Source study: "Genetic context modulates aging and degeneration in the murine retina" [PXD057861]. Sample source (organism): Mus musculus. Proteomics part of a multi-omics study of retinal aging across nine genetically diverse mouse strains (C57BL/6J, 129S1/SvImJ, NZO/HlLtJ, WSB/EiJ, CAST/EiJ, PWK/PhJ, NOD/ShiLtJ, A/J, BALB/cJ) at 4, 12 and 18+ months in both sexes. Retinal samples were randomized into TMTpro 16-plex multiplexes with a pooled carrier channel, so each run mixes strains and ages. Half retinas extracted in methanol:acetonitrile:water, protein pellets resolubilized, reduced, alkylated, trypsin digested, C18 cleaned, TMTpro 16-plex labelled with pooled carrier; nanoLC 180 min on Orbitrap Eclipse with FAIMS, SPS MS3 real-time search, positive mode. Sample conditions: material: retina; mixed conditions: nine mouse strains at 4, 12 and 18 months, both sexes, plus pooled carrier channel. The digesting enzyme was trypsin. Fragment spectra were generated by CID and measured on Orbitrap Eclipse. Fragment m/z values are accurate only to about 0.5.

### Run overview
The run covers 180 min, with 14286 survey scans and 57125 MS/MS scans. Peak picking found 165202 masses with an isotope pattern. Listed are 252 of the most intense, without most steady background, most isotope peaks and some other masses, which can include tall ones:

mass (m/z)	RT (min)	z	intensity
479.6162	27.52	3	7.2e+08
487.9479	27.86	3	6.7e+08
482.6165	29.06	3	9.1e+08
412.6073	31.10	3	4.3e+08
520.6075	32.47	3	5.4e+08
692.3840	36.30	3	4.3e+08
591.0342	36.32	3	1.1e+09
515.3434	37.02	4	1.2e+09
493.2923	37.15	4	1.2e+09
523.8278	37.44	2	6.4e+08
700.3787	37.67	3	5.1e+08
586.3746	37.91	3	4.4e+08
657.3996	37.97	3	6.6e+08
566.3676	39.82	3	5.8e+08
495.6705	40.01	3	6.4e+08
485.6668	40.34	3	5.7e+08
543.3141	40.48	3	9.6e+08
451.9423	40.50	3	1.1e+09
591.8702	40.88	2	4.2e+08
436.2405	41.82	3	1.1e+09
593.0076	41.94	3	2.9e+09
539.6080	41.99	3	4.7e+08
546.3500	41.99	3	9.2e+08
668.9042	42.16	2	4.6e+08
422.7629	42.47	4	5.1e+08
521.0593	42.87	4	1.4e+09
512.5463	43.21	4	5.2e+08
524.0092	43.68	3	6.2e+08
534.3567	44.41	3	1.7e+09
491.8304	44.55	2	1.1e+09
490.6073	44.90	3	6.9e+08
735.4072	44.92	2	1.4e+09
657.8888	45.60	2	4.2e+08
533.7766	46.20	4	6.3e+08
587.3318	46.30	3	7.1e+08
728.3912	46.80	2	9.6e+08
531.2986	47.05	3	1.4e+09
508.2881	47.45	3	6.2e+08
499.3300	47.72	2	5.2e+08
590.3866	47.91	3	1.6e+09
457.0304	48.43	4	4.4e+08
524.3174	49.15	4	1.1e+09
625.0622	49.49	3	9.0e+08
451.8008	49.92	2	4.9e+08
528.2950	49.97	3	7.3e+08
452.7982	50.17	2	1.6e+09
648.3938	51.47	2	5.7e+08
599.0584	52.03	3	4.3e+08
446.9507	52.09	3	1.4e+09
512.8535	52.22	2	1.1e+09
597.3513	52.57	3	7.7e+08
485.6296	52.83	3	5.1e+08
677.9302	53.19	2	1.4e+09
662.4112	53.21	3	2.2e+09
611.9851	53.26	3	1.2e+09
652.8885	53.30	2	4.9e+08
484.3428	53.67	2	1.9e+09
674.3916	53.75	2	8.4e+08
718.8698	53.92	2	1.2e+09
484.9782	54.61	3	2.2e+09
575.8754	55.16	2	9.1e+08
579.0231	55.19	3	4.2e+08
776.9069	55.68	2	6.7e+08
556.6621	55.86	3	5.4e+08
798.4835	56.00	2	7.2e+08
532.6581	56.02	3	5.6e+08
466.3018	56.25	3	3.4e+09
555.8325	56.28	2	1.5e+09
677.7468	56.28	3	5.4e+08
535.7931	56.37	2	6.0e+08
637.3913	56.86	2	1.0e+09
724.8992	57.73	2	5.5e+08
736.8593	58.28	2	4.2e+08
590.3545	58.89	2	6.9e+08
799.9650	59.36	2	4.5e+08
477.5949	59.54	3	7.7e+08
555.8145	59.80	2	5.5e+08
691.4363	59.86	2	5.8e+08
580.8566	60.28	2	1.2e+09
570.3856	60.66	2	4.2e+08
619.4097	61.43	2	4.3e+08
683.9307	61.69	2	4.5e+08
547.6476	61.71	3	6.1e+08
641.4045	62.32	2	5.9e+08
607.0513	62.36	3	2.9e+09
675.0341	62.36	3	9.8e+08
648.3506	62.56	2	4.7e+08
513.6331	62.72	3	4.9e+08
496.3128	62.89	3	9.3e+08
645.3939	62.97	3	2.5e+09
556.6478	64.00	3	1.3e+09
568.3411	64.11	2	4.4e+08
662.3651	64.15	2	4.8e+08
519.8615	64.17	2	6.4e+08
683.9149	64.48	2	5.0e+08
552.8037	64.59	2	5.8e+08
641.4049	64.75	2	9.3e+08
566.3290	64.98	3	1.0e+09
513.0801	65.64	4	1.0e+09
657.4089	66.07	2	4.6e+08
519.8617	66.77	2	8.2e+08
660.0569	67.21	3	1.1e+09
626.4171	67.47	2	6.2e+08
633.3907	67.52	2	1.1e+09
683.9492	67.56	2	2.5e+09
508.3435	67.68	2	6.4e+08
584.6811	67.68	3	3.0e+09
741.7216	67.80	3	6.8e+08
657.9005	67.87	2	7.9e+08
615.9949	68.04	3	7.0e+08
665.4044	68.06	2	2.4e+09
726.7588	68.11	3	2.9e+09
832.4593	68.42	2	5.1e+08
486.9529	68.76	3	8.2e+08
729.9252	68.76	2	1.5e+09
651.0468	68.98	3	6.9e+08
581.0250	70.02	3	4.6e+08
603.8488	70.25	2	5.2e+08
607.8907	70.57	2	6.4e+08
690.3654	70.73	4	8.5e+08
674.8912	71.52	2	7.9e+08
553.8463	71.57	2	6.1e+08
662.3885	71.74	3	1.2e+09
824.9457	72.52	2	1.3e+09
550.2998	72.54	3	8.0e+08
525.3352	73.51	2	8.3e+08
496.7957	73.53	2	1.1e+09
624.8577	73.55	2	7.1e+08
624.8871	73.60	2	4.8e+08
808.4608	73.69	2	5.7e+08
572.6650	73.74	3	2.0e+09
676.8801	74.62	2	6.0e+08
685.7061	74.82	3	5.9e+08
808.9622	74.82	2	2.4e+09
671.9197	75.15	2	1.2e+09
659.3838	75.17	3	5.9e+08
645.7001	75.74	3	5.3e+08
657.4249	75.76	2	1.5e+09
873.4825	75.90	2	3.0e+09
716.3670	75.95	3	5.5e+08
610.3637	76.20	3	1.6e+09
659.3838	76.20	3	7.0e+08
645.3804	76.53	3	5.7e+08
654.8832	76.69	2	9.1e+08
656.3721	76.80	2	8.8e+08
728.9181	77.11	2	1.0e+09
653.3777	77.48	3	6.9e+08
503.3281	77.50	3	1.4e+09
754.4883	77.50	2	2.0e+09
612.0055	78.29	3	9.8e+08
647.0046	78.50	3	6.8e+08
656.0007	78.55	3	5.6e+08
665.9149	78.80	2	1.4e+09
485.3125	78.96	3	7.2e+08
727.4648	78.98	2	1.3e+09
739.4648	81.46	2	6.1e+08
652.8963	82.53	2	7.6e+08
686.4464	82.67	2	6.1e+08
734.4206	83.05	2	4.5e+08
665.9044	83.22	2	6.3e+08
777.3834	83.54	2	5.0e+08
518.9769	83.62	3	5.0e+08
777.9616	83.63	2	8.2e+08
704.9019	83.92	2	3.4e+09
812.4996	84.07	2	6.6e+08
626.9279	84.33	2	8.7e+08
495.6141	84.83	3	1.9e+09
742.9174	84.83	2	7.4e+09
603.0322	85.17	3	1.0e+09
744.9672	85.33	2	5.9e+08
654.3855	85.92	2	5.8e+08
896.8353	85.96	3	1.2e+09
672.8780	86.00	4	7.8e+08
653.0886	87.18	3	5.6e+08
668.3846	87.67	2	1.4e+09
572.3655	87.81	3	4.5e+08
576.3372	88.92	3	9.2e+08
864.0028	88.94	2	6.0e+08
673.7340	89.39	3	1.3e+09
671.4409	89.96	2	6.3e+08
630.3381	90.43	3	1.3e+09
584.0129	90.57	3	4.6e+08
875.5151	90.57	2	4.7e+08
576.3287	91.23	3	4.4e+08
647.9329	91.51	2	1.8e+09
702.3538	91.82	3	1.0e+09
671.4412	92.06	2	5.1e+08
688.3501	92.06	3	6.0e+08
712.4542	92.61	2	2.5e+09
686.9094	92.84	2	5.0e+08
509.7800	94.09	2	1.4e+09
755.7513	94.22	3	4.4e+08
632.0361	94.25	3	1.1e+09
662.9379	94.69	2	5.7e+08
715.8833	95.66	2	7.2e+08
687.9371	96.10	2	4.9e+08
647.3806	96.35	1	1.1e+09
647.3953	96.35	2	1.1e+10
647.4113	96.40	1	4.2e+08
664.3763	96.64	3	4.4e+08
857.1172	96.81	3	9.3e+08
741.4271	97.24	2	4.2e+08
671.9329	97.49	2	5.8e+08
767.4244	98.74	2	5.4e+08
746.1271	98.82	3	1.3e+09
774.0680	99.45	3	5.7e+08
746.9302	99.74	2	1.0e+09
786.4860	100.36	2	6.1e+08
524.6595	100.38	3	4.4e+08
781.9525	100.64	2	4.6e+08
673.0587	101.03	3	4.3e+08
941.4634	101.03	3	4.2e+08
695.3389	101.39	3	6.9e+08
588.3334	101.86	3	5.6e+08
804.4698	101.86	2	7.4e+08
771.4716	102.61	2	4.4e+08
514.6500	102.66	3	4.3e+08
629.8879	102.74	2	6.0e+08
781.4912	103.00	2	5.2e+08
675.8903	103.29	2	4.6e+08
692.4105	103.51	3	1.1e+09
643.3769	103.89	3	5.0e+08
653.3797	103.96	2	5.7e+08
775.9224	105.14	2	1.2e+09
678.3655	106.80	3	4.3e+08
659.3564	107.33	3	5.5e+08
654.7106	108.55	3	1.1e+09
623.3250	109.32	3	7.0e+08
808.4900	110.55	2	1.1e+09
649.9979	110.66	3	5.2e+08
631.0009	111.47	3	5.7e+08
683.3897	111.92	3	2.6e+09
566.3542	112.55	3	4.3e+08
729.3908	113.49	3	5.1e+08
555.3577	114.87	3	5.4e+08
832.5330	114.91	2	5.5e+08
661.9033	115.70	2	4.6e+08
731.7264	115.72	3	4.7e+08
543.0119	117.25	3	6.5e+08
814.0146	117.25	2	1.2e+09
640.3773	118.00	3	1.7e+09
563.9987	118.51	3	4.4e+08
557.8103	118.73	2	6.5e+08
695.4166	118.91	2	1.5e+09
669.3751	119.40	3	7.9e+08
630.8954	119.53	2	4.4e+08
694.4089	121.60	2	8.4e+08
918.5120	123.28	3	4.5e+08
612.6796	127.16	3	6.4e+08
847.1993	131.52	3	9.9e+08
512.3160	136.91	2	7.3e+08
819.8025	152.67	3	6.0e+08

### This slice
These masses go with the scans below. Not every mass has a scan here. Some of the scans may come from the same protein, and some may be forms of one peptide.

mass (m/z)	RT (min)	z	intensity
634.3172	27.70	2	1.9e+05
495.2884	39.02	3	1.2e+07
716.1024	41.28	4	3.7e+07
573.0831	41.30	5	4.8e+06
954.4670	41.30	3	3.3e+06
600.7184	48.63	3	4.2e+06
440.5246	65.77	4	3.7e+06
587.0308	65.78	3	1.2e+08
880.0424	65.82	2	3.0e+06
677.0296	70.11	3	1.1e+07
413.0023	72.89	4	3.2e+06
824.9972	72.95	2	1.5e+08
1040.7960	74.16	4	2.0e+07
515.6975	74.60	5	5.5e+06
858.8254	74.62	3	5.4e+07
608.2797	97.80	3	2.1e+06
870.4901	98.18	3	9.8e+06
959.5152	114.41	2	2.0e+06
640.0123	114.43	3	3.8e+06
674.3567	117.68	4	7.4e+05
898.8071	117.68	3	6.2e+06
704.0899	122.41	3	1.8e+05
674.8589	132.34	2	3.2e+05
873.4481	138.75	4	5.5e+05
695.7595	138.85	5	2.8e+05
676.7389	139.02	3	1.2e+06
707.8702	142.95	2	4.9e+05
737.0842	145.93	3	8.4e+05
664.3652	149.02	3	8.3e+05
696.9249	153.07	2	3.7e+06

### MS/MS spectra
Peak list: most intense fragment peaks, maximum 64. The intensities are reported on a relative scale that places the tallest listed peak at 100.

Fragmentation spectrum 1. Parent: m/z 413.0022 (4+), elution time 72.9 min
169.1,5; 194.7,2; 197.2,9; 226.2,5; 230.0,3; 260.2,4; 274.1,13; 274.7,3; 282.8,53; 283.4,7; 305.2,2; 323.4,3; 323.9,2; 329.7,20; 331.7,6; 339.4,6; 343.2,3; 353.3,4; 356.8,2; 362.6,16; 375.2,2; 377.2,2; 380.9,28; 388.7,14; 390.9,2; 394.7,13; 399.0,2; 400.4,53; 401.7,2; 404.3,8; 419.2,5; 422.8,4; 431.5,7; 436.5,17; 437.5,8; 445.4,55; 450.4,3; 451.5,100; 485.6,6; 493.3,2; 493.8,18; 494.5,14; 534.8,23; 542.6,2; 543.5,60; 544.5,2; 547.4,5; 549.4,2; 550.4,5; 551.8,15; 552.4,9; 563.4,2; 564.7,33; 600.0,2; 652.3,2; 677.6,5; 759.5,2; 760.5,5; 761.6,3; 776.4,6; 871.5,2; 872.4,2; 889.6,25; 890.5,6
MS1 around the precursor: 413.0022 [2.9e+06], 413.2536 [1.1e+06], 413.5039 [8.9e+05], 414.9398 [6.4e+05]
Peak assignments: 451.5: y1+, 564.7: y2+, 282.8: y2++, 380.9: y4++, 494.5: y6++, 551.8: y7++, 362.6: b1+, 547.4: b3+, 776.4: b5+, 388.7: b5++, 889.6: b6+, 445.4: b6++, 493.8: b7++, 543.5: b8++, 600.0: b9++, 436.5: b6-H2O++, 534.8: b8-H2O++, 890.5: b6+ isotope
Best match: (+304.21)-GGQDNIPVLK(+304.21) (99%)
From: Sodium/potassium-transporting ATPase subunit alpha-3 (Atp1a3, Q6PIC6)

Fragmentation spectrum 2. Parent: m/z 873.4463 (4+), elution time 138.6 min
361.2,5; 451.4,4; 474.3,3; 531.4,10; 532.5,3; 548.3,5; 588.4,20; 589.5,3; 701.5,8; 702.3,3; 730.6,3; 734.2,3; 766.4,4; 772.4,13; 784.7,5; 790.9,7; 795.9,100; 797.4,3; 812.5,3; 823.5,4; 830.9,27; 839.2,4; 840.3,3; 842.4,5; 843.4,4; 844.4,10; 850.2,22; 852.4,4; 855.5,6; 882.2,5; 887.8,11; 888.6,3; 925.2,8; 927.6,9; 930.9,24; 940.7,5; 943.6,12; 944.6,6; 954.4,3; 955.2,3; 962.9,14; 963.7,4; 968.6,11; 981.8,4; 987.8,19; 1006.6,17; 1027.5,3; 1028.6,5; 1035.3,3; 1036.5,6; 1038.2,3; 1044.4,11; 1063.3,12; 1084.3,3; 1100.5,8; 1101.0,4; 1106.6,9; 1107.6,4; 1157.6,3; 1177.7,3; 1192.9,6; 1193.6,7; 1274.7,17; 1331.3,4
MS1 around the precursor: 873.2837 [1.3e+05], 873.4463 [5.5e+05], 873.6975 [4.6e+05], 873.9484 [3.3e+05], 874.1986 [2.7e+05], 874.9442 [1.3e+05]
Peak assignments: 361.2: y3+, 474.3: y4+, 531.4: y5+, 588.4: y6+, 701.5: y7+, 943.6: y9+, 1106.6: y10+, 1177.7: y11+, 772.4: b4+, 887.8: b5+, 927.6: b10++, 962.9: b11++, 1157.6: b14++, 795.9: b15+++, 1331.3: b17++, 812.5: y8-H2O+, 532.5: y5+ isotope, 702.3: y7+ isotope, 888.6: b5+ isotope, 944.6: y9+ isotope, 1107.6: y10+ isotope
Best match: (+304.21)-EQPLDEEM(+15.99)K(+304.21)EAFQNAYLELGGLGER (99%)
From: Sodium/potassium-transporting ATPase subunit alpha-3 (Atp1a3, Q6PIC6)

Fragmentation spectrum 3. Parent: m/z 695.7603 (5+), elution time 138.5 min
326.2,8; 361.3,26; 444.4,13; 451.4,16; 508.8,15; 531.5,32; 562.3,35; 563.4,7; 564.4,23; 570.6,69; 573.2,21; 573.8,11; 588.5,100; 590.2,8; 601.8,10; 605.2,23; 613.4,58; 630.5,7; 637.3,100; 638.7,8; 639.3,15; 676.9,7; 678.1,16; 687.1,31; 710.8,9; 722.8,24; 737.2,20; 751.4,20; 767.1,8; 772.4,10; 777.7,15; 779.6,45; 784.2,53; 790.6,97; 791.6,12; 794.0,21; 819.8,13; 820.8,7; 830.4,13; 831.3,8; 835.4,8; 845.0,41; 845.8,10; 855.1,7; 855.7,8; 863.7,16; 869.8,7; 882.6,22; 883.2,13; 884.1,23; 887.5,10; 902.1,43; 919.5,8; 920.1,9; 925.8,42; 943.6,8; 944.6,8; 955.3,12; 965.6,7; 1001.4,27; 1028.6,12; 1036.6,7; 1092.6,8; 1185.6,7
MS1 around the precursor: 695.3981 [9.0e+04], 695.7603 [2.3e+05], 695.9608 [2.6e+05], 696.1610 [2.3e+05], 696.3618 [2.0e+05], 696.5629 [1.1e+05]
Compared with scan 2, the neutral mass is about 15.99 Da lighter. Shared peaks include scan 2's b4+, b5+, y3+, y5+, y6+ and y9+. Moved by the same mass, divided by the ion's charge: that scan's b10++ to 919.5, b11++ to 955.3.
Peak assignments: 361.3: y3+, 531.5: y5+, 588.5: y6+, 830.4: y8+, 943.6: y9+, 710.8: y13++, 784.2: y14++, 819.8: y15++, 884.1: y16++, 777.7: y18+++, 902.1: y21+++, 562.3: b2+, 772.4: b4+, 887.5: b5+, 855.1: b9++, 919.5: b10++, 955.3: b11++, 1028.6: b12++, 1092.6: b13++, 1185.6: b15++, 563.4: b2+ isotope, 831.3: y8+ isotope
Best match: (+304.21)-EQPLDEEMK(+304.21)EAFQNAYLELGGLGER (99%)
From: Sodium/potassium-transporting ATPase subunit alpha-3 (Atp1a3, Q6PIC6)

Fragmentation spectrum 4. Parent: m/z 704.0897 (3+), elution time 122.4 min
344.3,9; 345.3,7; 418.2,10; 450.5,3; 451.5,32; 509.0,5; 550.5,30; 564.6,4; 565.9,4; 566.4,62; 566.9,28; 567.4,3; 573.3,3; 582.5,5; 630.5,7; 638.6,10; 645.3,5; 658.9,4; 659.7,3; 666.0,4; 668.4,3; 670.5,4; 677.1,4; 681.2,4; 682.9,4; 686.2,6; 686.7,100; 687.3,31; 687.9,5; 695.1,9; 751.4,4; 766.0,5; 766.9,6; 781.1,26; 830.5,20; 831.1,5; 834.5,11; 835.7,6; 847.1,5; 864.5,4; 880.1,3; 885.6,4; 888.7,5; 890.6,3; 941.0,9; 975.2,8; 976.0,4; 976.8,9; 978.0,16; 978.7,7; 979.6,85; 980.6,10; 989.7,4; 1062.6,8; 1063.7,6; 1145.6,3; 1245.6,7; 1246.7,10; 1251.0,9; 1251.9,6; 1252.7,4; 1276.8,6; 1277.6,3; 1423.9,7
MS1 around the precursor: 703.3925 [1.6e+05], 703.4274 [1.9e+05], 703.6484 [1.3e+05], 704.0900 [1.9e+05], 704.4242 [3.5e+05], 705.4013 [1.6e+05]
Peak assignments: 451.5: y1+, 550.5: y2+, 344.3: y3++, 834.5: y4+, 566.4: y7++, 1246.7: y8+, 847.1: y12++, 751.4: b4+, 864.5: b5+, 979.6: b6+, 582.5: b8++, 1276.8: b9+, 1423.9: b10+, 781.1: b11++, 830.5: b12++, 670.5: y3-NH3+, 1145.6: b8-H2O+, 418.2: b1+ or y4++, 638.6: b3+ or b9++, 835.7: y4+ isotope, 980.6: b6+ isotope, 1277.6: b9+ isotope
Best match: (+304.21)-LYGLLDPSIFHVK(+304.21) (99%)
From: Nucleolar complex protein 4 homolog (Noc4l, Q8BHY2)

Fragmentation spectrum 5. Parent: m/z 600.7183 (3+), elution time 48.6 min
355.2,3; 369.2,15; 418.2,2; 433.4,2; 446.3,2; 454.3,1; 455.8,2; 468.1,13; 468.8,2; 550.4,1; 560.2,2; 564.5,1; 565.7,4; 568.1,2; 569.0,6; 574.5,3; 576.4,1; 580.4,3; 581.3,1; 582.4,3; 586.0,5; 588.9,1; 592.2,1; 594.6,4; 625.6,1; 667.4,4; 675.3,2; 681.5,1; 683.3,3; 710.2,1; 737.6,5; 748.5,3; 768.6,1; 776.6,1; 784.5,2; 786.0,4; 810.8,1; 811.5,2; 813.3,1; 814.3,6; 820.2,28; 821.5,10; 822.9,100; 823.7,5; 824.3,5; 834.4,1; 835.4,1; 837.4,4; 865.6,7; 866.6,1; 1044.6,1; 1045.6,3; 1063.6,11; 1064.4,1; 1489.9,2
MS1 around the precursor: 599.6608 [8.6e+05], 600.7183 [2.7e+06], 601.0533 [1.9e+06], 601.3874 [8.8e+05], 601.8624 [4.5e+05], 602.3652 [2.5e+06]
Peak assignments: 822.9: y4+, 468.1: y5++, 1063.6: y6+, 737.6: b1+, 369.2: b1++, 865.6: b2+, 866.6: b2+ isotope, 1064.4: y6+ isotope
Best match: (+304.21)-K(+304.21)QIEELK(+304.21) (45%); or (+304.21)-K(+304.21)QLELEK(+304.21) (15%)

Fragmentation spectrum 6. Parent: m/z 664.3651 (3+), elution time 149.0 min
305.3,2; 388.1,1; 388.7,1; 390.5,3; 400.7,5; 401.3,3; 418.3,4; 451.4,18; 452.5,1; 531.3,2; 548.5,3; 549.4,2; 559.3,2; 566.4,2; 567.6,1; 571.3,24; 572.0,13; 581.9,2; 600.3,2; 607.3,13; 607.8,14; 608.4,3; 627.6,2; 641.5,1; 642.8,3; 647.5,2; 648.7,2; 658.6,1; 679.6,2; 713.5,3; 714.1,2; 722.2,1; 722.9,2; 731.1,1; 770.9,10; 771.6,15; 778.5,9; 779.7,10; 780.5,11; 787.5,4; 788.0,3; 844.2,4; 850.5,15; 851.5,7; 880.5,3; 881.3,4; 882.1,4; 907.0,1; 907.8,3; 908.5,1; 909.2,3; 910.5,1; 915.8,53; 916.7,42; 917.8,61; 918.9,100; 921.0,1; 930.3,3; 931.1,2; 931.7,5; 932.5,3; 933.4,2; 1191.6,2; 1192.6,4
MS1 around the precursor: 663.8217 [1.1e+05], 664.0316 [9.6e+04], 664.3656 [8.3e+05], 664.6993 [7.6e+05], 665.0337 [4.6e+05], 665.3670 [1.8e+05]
Peak assignments: no assignments
Best match: none found

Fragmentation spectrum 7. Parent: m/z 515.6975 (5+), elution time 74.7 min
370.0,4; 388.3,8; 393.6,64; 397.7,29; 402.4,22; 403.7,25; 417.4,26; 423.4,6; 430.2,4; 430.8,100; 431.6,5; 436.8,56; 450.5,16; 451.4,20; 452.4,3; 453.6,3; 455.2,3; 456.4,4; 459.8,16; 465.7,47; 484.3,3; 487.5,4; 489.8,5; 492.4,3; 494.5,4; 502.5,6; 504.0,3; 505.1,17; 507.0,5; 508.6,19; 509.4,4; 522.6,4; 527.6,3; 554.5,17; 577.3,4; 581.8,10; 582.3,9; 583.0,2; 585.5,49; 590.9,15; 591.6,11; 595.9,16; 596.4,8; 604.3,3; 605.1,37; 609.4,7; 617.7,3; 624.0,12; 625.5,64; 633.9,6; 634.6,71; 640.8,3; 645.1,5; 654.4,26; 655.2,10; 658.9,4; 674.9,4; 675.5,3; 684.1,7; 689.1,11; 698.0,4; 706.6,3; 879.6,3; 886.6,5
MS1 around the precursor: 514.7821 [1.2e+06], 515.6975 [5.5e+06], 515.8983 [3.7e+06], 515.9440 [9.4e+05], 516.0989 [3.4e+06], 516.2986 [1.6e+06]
Peak assignments: 451.4: y1+, 609.4: y3+, 402.4: y5++, 459.8: y6++, 590.9: y8++, 634.6: y9++, 554.5: b5++, 605.1: b6++, 654.4: b7++, 689.1: b8-H2O++, 879.6: a3+, 452.4: y1+ isotope
Best match: (+304.21)-LK(+304.21)GEATVSFDDPPSAK(+304.21) (99%)
From: RNA-binding protein FUS (Fus, P56959)

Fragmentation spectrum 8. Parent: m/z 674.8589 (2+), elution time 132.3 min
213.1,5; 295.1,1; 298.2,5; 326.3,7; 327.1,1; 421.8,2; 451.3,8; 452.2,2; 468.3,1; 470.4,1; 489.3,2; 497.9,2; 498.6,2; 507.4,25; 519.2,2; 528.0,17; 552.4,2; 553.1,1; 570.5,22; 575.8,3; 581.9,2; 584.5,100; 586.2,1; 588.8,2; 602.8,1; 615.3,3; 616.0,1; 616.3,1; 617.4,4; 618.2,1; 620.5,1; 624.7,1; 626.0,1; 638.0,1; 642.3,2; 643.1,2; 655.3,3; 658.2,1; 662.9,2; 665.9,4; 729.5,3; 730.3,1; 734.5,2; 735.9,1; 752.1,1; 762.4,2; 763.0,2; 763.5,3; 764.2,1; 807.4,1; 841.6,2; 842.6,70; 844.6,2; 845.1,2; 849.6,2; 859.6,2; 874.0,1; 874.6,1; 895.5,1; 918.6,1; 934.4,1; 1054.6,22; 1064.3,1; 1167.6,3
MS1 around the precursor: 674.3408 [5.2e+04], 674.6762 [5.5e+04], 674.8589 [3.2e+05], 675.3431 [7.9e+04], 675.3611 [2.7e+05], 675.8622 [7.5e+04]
Peak assignments: 507.4: y4+, 734.5: y6+, 615.3: b2+, 729.5: b3+, 842.6: b4+, 1054.6: b6+, 1167.6: b7+, 489.3: y4-H2O+, 665.9: p-H2O++
Best match: (+304.21)-YFNLPDIY (99%)
From: Oxysterol-binding protein-related protein 1 (Osbpl1a, Q91XL9)

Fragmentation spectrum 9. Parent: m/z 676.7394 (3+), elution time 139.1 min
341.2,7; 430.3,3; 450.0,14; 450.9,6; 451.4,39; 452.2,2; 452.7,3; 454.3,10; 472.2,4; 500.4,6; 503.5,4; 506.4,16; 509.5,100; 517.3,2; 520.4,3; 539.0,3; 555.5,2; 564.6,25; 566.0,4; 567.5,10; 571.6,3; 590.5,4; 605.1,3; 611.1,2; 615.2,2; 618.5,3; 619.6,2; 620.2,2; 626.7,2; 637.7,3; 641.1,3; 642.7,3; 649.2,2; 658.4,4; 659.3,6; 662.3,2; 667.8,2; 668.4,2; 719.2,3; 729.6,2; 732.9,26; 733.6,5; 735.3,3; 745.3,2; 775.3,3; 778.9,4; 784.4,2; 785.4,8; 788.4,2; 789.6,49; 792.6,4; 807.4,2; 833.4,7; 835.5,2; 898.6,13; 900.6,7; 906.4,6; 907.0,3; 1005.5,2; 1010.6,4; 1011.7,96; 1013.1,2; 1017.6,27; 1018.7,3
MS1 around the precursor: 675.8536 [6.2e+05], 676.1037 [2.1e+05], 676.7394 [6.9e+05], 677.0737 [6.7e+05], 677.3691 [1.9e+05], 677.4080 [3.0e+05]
Peak assignments: 451.4: y1+, 564.6: y2+, 792.6: y4+, 1017.6: y6+, 566.0: y7++, 785.4: b4+, 898.6: b5+, 450.0: b5++, 1011.7: b6+, 506.4: b6++, 732.9: b10++, 789.6: b11++, 509.5: y6++ or b2+, 452.2: y1+ isotope, 1018.7: y6+ isotope
Best match: (+304.21)-GFFELIPQDLIK(+304.21) (99%)
From: E3 ubiquitin-protein ligase NEDD4 (Nedd4, P46935)

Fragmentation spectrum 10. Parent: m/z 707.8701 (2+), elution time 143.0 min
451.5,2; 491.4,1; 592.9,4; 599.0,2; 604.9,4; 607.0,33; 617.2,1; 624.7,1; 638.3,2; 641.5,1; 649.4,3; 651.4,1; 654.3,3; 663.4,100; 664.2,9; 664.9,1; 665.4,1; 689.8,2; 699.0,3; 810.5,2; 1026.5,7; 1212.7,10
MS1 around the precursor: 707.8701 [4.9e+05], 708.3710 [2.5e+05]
Peak assignments: 491.4: b1+, 810.5: b4+, 1026.5: b6+, 1212.7: b7+, 699.0: p-H2O++
Best match: (+304.21)-WFATTDWIA (90%)
From: cAMP-dependent protein kinase catalytic subunit alpha (Prkaca, P05132) (or a close relative)

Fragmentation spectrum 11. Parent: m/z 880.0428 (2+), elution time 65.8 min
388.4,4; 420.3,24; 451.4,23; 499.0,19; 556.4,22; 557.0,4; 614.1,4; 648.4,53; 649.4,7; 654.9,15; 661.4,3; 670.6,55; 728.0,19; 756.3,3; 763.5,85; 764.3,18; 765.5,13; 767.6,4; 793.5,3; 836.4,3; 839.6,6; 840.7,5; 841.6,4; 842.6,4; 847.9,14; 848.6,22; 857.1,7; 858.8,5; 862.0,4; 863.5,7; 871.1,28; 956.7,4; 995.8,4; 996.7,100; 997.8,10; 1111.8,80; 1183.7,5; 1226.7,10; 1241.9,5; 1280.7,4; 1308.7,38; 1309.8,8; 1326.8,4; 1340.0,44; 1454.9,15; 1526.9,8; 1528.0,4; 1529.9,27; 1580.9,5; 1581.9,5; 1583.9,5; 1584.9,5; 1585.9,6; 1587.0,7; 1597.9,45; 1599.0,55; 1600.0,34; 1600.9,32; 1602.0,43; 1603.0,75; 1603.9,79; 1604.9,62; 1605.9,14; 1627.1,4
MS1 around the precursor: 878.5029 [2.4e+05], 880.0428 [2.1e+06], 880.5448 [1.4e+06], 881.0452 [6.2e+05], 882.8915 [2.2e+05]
Peak assignments: 451.4: y1+, 996.7: y3+, 1111.8: y4+, 556.4: y4++, 1226.7: y5+, 614.1: y5++, 1340.0: y6+, 670.6: y6++, 420.3: b1+, 648.4: b3+, 763.5: b4+, 1308.7: b6+, 654.9: b6++, 871.1: p-H2O++, 649.4: b3+ isotope, 764.3: b4+ isotope, 997.8: y3+ isotope, 1309.8: b6+ isotope
Best match: (+304.21)-DLDDLK(+304.21)K(+304.21) (90%)
From: Sodium/potassium-transporting ATPase subunit alpha-3 (Atp1a3, Q6PIC6) (or a close relative)

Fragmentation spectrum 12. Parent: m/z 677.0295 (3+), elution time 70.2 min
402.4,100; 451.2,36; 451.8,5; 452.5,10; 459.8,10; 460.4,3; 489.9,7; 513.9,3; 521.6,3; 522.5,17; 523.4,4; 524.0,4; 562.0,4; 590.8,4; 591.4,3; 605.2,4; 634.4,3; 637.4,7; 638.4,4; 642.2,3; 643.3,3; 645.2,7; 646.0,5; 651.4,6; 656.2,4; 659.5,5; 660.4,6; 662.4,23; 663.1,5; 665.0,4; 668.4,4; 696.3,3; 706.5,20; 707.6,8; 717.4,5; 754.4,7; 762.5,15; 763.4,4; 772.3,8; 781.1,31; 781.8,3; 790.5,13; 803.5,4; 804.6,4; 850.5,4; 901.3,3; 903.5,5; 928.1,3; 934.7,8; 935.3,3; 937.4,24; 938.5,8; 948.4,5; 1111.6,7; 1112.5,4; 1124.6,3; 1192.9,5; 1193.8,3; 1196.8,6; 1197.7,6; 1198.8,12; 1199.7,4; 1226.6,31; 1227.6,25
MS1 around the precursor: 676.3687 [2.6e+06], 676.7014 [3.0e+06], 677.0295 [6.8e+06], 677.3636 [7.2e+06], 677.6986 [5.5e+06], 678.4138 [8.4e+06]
Relative to scan 7, this peptide measures about 545.38 Da lighter. The peaks in common include that scan's y1+, y5++, y6++ and y9++.
Peak assignments: 451.2: y1+, 522.5: y2+, 706.5: y4+, 803.5: y5+, 402.4: y5++, 459.8: y6++, 634.4: y9++, 762.5: b5+, 1111.6: b8+, 1226.6: b9+, 662.4: b10++, 781.1: b13-H2O++, 523.4: y2+ isotope, 707.6: y4+ isotope, 763.4: b5+ isotope, 1112.5: b8+ isotope, 1227.6: b9+ isotope
Best match: (+304.21)-GEATVSFDDPPSAK(+304.21) (99%)
From: RNA-binding protein FUS (Fus, P56959)

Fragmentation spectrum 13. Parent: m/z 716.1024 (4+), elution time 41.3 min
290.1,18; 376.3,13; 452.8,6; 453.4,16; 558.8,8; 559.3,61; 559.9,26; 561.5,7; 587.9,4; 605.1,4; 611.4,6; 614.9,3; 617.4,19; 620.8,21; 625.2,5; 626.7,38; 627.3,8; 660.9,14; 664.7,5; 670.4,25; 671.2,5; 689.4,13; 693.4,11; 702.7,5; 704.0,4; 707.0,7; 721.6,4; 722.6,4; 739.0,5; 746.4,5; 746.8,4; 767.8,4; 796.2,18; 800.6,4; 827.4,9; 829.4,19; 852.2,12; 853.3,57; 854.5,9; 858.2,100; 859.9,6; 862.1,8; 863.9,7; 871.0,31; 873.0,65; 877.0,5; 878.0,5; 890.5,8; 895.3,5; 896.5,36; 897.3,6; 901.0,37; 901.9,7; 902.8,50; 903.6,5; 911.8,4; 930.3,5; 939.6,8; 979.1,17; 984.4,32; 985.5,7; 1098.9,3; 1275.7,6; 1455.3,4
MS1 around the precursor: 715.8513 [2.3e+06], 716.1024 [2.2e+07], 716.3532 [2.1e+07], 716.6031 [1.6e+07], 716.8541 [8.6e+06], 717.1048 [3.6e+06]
Peak assignments: 290.1: y2+, 625.2: y5+, 796.2: y7+, 853.3: y8+, 984.4: y9+, 739.0: y15++, 767.8: y16++, 873.0: y19++, 930.3: y20++, 979.1: y21++, 829.4: y23+++, 376.3: b1+, 453.4: b3++, 559.3: b5++, 587.9: b6++, 693.4: b9++, 827.4: b13++, 871.0: b14++, 939.6: b15++, 626.7: b15+++, 670.4: b16+++, 689.4: b17+++, 858.2: b22+++, 896.5: b23+++, 863.9: y19-H2O++, 862.1: b14-H2O++, 620.8: y20+++ or b15-H2O+++, 854.5: y8+ isotope, 985.5: y9+ isotope
Best match: (+304.21)-APK(+304.21)PDGPGGGPGGSHMGGNYGDDR (99%)
From: RNA-binding protein FUS (Fus, P56959)

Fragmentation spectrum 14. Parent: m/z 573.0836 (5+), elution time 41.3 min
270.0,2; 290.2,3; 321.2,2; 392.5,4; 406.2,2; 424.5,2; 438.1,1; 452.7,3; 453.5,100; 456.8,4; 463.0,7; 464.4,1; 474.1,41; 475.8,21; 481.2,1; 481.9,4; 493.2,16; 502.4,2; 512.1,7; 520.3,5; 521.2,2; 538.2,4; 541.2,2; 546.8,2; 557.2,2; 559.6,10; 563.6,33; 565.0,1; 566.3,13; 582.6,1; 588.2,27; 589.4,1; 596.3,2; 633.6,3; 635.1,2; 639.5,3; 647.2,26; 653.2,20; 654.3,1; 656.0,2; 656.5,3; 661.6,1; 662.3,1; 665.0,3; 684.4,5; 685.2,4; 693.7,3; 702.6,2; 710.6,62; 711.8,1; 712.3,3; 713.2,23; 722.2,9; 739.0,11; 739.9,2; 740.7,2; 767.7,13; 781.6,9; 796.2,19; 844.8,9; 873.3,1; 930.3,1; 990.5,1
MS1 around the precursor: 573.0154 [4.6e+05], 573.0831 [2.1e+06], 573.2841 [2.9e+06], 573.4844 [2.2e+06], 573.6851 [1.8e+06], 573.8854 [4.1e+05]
The same neutral mass as scan 13, at another charge and at about the same time. Recurring here: scan 13's b3++, b5++, b6++, y2+, y15++ and y16++.
Peak assignments: 290.2: y2+, 633.6: y12++, 710.6: y14++, 474.1: y14+++, 739.0: y15++, 767.7: y16++, 844.8: y18++, 563.6: y18+++, 453.5: b3++, 559.6: b5++, 588.2: b6++, 722.2: b10++ or y6-NH3+, 796.2: y17++ or y7+
Best match: (+304.21)-APK(+304.21)PDGPGGGPGGSHMGGNYGDDR (99%)
From: RNA-binding protein FUS (Fus, P56959)

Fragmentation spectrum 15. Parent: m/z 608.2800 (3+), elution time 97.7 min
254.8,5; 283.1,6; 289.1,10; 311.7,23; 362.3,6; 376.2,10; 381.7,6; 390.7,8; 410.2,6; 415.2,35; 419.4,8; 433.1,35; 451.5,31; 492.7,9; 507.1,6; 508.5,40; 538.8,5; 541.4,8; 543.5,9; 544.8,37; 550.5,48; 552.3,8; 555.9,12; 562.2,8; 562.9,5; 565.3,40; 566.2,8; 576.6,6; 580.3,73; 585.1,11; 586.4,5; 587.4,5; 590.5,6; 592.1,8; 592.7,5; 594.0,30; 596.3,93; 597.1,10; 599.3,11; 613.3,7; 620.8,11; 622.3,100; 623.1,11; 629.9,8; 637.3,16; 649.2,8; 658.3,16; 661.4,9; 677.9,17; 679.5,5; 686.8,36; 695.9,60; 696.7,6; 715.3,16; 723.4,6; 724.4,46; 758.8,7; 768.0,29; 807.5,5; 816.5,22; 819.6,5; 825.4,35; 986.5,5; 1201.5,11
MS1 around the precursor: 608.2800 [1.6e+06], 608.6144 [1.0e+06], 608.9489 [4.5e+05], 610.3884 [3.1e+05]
Peak assignments: 451.5: y1+, 508.5: y2+, 254.8: y2++, 565.3: y3+, 311.7: y4++, 723.4: y5+, 362.3: y5++, 390.7: y6++, 419.4: y7++, 492.7: y8++, 550.5: y9++, 594.0: y10++, 695.9: y12++, 768.0: y14++, 825.4: y15++, 289.1: b2+, 376.2: b3+, 433.1: b4+, 580.3: b5+, 637.3: b6+, 986.5: b9+, 1201.5: b12+, 629.9: b13++, 658.3: b14++, 686.8: b15++, 819.6: y7-H2O+, 585.1: y10-H2O++, 715.3: y13-H2O++, 816.5: y15-H2O++, 415.2: b4-H2O+, 562.2: b5-H2O+, 620.8: b13-H2O++, 649.2: b14-H2O++, 677.9: b15-H2O++, 552.3: a5+, 622.3: y4+ or y11++, 724.4: y13++ or b7+, 566.2: y3+ isotope
Best match: (+42.01)-MDSGFGSDFGGTGGGK(+304.21) (99%)
From: Mitochondrial import inner membrane translocase subunit Tim13 (Timm13, P62075)

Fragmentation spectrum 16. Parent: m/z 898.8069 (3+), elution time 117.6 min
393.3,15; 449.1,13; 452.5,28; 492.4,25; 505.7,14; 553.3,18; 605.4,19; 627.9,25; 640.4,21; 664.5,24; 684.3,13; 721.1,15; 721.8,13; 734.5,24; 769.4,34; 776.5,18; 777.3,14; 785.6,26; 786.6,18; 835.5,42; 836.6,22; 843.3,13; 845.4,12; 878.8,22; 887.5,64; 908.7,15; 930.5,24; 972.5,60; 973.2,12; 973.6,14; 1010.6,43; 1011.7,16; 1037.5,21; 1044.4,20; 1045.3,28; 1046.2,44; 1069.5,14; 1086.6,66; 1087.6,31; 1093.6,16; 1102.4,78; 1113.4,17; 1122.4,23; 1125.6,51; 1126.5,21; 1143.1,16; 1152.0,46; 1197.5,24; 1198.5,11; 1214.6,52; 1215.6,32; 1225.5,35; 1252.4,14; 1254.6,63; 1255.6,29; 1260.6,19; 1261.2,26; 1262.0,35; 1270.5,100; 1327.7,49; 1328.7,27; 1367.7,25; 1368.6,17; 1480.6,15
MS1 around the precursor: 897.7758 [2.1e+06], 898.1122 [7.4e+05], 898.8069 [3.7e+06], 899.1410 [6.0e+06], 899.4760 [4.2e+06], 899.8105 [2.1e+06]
Peak assignments: 393.3: y3+, 492.4: y4+, 605.4: y5+, 734.5: y6+, 835.5: y7+, 972.5: y8+, 1086.6: y9+, 1214.6: y10+, 1327.7: y11+, 664.5: y11++, 721.1: y12++, 785.6: y13++, 843.3: y14++, 1122.4: y19++, 553.3: b2+, 640.4: b3+, 769.4: b4+, 1010.6: b6+, 1125.6: b7+, 1254.6: b8+, 1367.7: b9+, 930.5: b13++, 1102.4: b16++, 1152.0: b17++, 1225.5: b18++, 1260.6: b19++, 776.5: y13-H2O++, 836.6: y7+ isotope, 1011.7: b6+ isotope, 1087.6: y9+ isotope, 1126.5: b7+ isotope, 1215.6: y10+ isotope, 1255.6: b8+ isotope, 1328.7: y11+ isotope, 1368.6: b9+ isotope
Best match: (+304.21)-FTSEQIDEILQNHTEIVFAR (99%)
From: Sodium/potassium-transporting ATPase subunit alpha-3 (Atp1a3, Q6PIC6)

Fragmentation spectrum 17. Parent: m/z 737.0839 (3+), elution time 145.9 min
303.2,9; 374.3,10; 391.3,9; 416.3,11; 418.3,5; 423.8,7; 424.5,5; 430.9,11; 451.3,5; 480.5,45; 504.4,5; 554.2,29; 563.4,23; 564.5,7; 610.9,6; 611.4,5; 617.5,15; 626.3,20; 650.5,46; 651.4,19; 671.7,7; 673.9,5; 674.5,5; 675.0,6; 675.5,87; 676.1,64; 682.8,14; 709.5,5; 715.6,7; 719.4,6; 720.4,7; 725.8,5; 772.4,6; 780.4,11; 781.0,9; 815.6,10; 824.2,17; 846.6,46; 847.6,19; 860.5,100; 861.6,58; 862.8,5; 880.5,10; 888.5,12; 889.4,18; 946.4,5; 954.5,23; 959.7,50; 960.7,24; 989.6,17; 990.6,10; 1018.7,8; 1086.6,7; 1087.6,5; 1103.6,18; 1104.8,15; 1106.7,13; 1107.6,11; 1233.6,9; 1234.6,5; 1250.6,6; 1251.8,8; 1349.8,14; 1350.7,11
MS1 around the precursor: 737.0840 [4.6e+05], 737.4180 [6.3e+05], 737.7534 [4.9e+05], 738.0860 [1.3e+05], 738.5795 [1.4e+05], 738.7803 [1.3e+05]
Peak assignments: 303.2: y2+, 416.3: y3+, 563.4: y4+, 860.5: y7+, 430.9: y7++, 989.6: y8+, 1103.6: y9+, 1250.6: y10+, 626.3: y10++, 682.8: y11++, 418.3: b1+, 374.3: b4++, 846.6: b5+, 423.8: b5++, 959.7: b6+, 480.5: b6++, 1106.7: b7+, 610.9: b8++, 1349.8: b9+, 675.5: b9++, 824.2: b12++, 954.5: b14++, 1086.6: y9-NH3+, 1233.6: y10-NH3+, 650.5: y5+ or b3+, 780.4: y13++ or b11++, 564.5: y4+ isotope, 847.6: b5+ isotope, 861.6: y7+ isotope, 960.7: b6+ isotope, 990.6: y8+ isotope, 1087.6: y9-NH3+ isotope, 1104.8: y9+ isotope, 1107.6: b7+ isotope, 1234.6: y10-NH3+ isotope, 1350.7: b9+ isotope
Best match: (+304.21)-ITMPVIFNEPLSFLQR (99%)
From: Oxysterol-binding protein-related protein 1 (Osbpl1a, Q91XL9)

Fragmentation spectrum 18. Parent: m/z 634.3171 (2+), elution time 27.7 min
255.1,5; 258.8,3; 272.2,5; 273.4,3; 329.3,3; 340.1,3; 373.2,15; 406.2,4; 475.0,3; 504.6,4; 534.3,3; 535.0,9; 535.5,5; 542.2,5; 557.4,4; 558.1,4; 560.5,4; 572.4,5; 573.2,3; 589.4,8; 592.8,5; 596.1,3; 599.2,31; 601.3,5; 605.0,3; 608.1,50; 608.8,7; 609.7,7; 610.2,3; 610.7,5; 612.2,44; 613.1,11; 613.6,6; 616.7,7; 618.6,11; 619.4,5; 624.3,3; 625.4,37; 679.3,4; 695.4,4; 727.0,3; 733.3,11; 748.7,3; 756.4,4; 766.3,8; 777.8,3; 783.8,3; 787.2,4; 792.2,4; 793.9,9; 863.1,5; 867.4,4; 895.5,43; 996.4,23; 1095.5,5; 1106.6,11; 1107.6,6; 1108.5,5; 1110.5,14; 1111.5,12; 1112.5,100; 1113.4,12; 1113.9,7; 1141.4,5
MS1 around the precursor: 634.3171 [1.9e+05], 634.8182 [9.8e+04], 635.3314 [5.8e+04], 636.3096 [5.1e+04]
Peak assignments: 272.2: y2+, 373.2: y3+, 733.3: y6+, 406.2: b1+, 695.4: b3+, 895.5: b5+, 996.4: b6+, 255.1: y2-NH3+, 867.4: a5+, 625.4: p-H2O++
Best match: (+304.21)-TEC(+57.02)AETPR (99%)
From: Serine/threonine-protein phosphatase 5 (Ppp5c, Q60676)

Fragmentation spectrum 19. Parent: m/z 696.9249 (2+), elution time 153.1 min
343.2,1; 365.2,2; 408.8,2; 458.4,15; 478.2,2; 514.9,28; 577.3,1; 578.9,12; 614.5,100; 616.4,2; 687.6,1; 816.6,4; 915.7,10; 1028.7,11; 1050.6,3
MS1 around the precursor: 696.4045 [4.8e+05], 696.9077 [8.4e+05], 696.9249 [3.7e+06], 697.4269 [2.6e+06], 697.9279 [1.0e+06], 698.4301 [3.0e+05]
Peak assignments: 365.2: y3+, 478.2: y4+, 577.3: y5+, 616.4: b3+, 687.6: b4+, 816.6: b5+, 915.7: b6+, 1028.7: b7+
Best match: (+304.21)-VVLAEVIQAF (90%)
From: Protein C10 (Grcc10, O35127)

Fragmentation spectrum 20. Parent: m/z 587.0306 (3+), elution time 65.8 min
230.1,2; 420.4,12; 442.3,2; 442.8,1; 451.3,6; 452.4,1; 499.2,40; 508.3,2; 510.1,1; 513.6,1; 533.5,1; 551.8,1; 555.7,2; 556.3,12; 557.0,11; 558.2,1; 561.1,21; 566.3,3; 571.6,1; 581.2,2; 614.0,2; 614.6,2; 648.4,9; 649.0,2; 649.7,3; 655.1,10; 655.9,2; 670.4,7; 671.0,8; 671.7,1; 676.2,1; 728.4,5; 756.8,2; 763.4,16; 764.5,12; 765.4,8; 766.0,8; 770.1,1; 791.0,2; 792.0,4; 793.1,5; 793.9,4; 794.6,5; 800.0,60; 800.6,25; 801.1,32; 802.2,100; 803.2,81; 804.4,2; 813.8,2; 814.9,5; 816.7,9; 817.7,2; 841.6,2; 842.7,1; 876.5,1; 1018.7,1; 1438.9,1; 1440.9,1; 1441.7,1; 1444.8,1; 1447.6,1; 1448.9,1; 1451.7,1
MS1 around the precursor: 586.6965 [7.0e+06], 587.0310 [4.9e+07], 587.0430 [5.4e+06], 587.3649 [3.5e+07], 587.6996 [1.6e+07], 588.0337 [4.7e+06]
The same neutral mass as scan 11, at another charge and at about the same time. Shared peaks include scan 11's b1+, b3+, b4+, b6++, y1+, y4++, y5++ and y6++.
Peak assignments: 451.3: y1+, 499.2: y3++, 556.3: y4++, 614.0: y5++, 670.4: y6++, 420.4: b1+, 648.4: b3+, 763.4: b4+, 876.5: b5+, 655.1: b6++, 581.2: p-H2O+++, 452.4: y1+ isotope
Best match: (+304.21)-DLDDLK(+304.21)K(+304.21) (98%)
From: Sodium/potassium-transporting ATPase subunit alpha-3 (Atp1a3, Q6PIC6) (or a close relative)

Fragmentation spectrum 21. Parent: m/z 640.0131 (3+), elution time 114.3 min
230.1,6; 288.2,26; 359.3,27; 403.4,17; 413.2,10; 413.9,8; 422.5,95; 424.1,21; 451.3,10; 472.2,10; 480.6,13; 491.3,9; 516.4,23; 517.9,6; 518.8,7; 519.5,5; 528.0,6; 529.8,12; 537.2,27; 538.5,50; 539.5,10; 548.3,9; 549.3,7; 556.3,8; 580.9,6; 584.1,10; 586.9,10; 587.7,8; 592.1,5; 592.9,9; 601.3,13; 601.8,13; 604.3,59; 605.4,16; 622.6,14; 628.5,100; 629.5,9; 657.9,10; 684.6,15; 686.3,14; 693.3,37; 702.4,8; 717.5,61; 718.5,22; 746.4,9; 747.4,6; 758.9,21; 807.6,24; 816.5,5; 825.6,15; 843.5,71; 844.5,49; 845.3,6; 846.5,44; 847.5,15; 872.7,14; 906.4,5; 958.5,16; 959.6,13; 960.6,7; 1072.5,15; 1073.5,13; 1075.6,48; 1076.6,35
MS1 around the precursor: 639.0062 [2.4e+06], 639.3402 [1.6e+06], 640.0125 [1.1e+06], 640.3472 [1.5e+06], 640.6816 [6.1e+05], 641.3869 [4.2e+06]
Peak assignments: 288.2: y2+, 403.4: y3+, 516.4: y4+, 746.4: y6+, 843.5: y7+, 422.5: y7++, 958.5: y8+, 1072.5: y9+, 601.3: y10++, 657.9: y11++, 491.3: b1+, 604.3: b2+, 717.5: b3+, 846.5: b4+, 960.6: b5+, 1075.6: b6+, 538.5: b6++, 586.9: b7++, 758.9: b10++, 872.7: b12++, 413.2: y7-H2O++, 528.0: y9-H2O++, 628.5: b8-H2O++, 605.4: b2+ isotope, 718.5: b3+ isotope, 844.5: y7+ isotope, 847.5: b4+ isotope, 959.6: y8+ isotope, 1073.5: y9+ isotope, 1076.6: b6+ isotope
Best match: (+304.21)-WILENDPTELDLR (99%)
From: E3 ubiquitin-protein ligase NEDD4 (Nedd4, P46935)

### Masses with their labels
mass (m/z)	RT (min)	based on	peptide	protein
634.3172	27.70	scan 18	(+304.21)-TEC(+57.02)AETPR	Ppp5c
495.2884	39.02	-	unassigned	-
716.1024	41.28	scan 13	(+304.21)-APK(+304.21)PDGPGGGPGGSHMGGNYGDDR	Fus
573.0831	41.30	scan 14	(+304.21)-APK(+304.21)PDGPGGGPGGSHMGGNYGDDR	Fus
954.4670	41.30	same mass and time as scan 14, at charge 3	(+304.21)-APK(+304.21)PDGPGGGPGGSHMGGNYGDDR	Fus
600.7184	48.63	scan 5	(+304.21)-K(+304.21)QIEELK(+304.21) (only a guess)	-
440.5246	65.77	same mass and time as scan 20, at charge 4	(+304.21)-DLDDLK(+304.21)K(+304.21)	Atp1a3 (or a close relative)
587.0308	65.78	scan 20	(+304.21)-DLDDLK(+304.21)K(+304.21)	Atp1a3 (or a close relative)
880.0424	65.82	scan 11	(+304.21)-DLDDLK(+304.21)K(+304.21)	Atp1a3 (or a close relative)
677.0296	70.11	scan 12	(+304.21)-GEATVSFDDPPSAK(+304.21)	Fus
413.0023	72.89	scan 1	(+304.21)-GGQDNIPVLK(+304.21)	Atp1a3
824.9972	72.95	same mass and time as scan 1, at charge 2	(+304.21)-GGQDNIPVLK(+304.21)	Atp1a3
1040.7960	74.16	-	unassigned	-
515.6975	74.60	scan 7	(+304.21)-LK(+304.21)GEATVSFDDPPSAK(+304.21)	Fus
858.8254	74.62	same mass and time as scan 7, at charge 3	(+304.21)-LK(+304.21)GEATVSFDDPPSAK(+304.21)	Fus
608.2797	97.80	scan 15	(+42.01)-MDSGFGSDFGGTGGGK(+304.21)	Timm13
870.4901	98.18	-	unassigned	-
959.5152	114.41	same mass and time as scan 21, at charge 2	(+304.21)-WILENDPTELDLR	Nedd4
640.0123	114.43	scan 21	(+304.21)-WILENDPTELDLR	Nedd4
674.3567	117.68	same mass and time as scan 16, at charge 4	(+304.21)-FTSEQIDEILQNHTEIVFAR	Atp1a3
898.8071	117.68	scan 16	(+304.21)-FTSEQIDEILQNHTEIVFAR	Atp1a3
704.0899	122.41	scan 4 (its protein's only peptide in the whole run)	(+304.21)-LYGLLDPSIFHVK(+304.21)	Noc4l (rests on one peptide)
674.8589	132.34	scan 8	(+304.21)-YFNLPDIY	Osbpl1a
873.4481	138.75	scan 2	(+304.21)-EQPLDEEM(+15.99)K(+304.21)EAFQNAYLELGGLGER	Atp1a3
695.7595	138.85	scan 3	(+304.21)-EQPLDEEMK(+304.21)EAFQNAYLELGGLGER	Atp1a3
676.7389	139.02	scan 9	(+304.21)-GFFELIPQDLIK(+304.21)	Nedd4
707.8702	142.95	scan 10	(+304.21)-WFATTDWIA	Prkaca (or a close relative)
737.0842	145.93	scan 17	(+304.21)-ITMPVIFNEPLSFLQR	Osbpl1a
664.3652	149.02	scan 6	unassigned	-
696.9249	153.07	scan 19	(+304.21)-VVLAEVIQAF	Grcc10

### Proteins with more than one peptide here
- Scans 1, 2, 3, 11, 16 and 20: 4 peptides of Sodium/potassium-transporting ATPase subunit alpha-3 (Atp1a3, Q6PIC6). These scans cover residues 21-27, 425-434, 517-541 and 663-682 of its 1013 residues. 1 of the peptides could also come from a close relative.
- Scans 7, 12, 13 and 14: 3 peptides of RNA-binding protein FUS (Fus, P56959). These scans cover residues 326-341 and 442-465 of its 518 residues.
- Scans 8 and 17: 2 peptides of Oxysterol-binding protein-related protein 1 (Osbpl1a, Q91XL9). These scans cover residues 564-579 and 943-950 of its 950 residues.
- Scans 9 and 21: 2 peptides of E3 ubiquitin-protein ligase NEDD4 (Nedd4, P46935). These scans cover residues 674-686 and 742-753 of its 887 residues.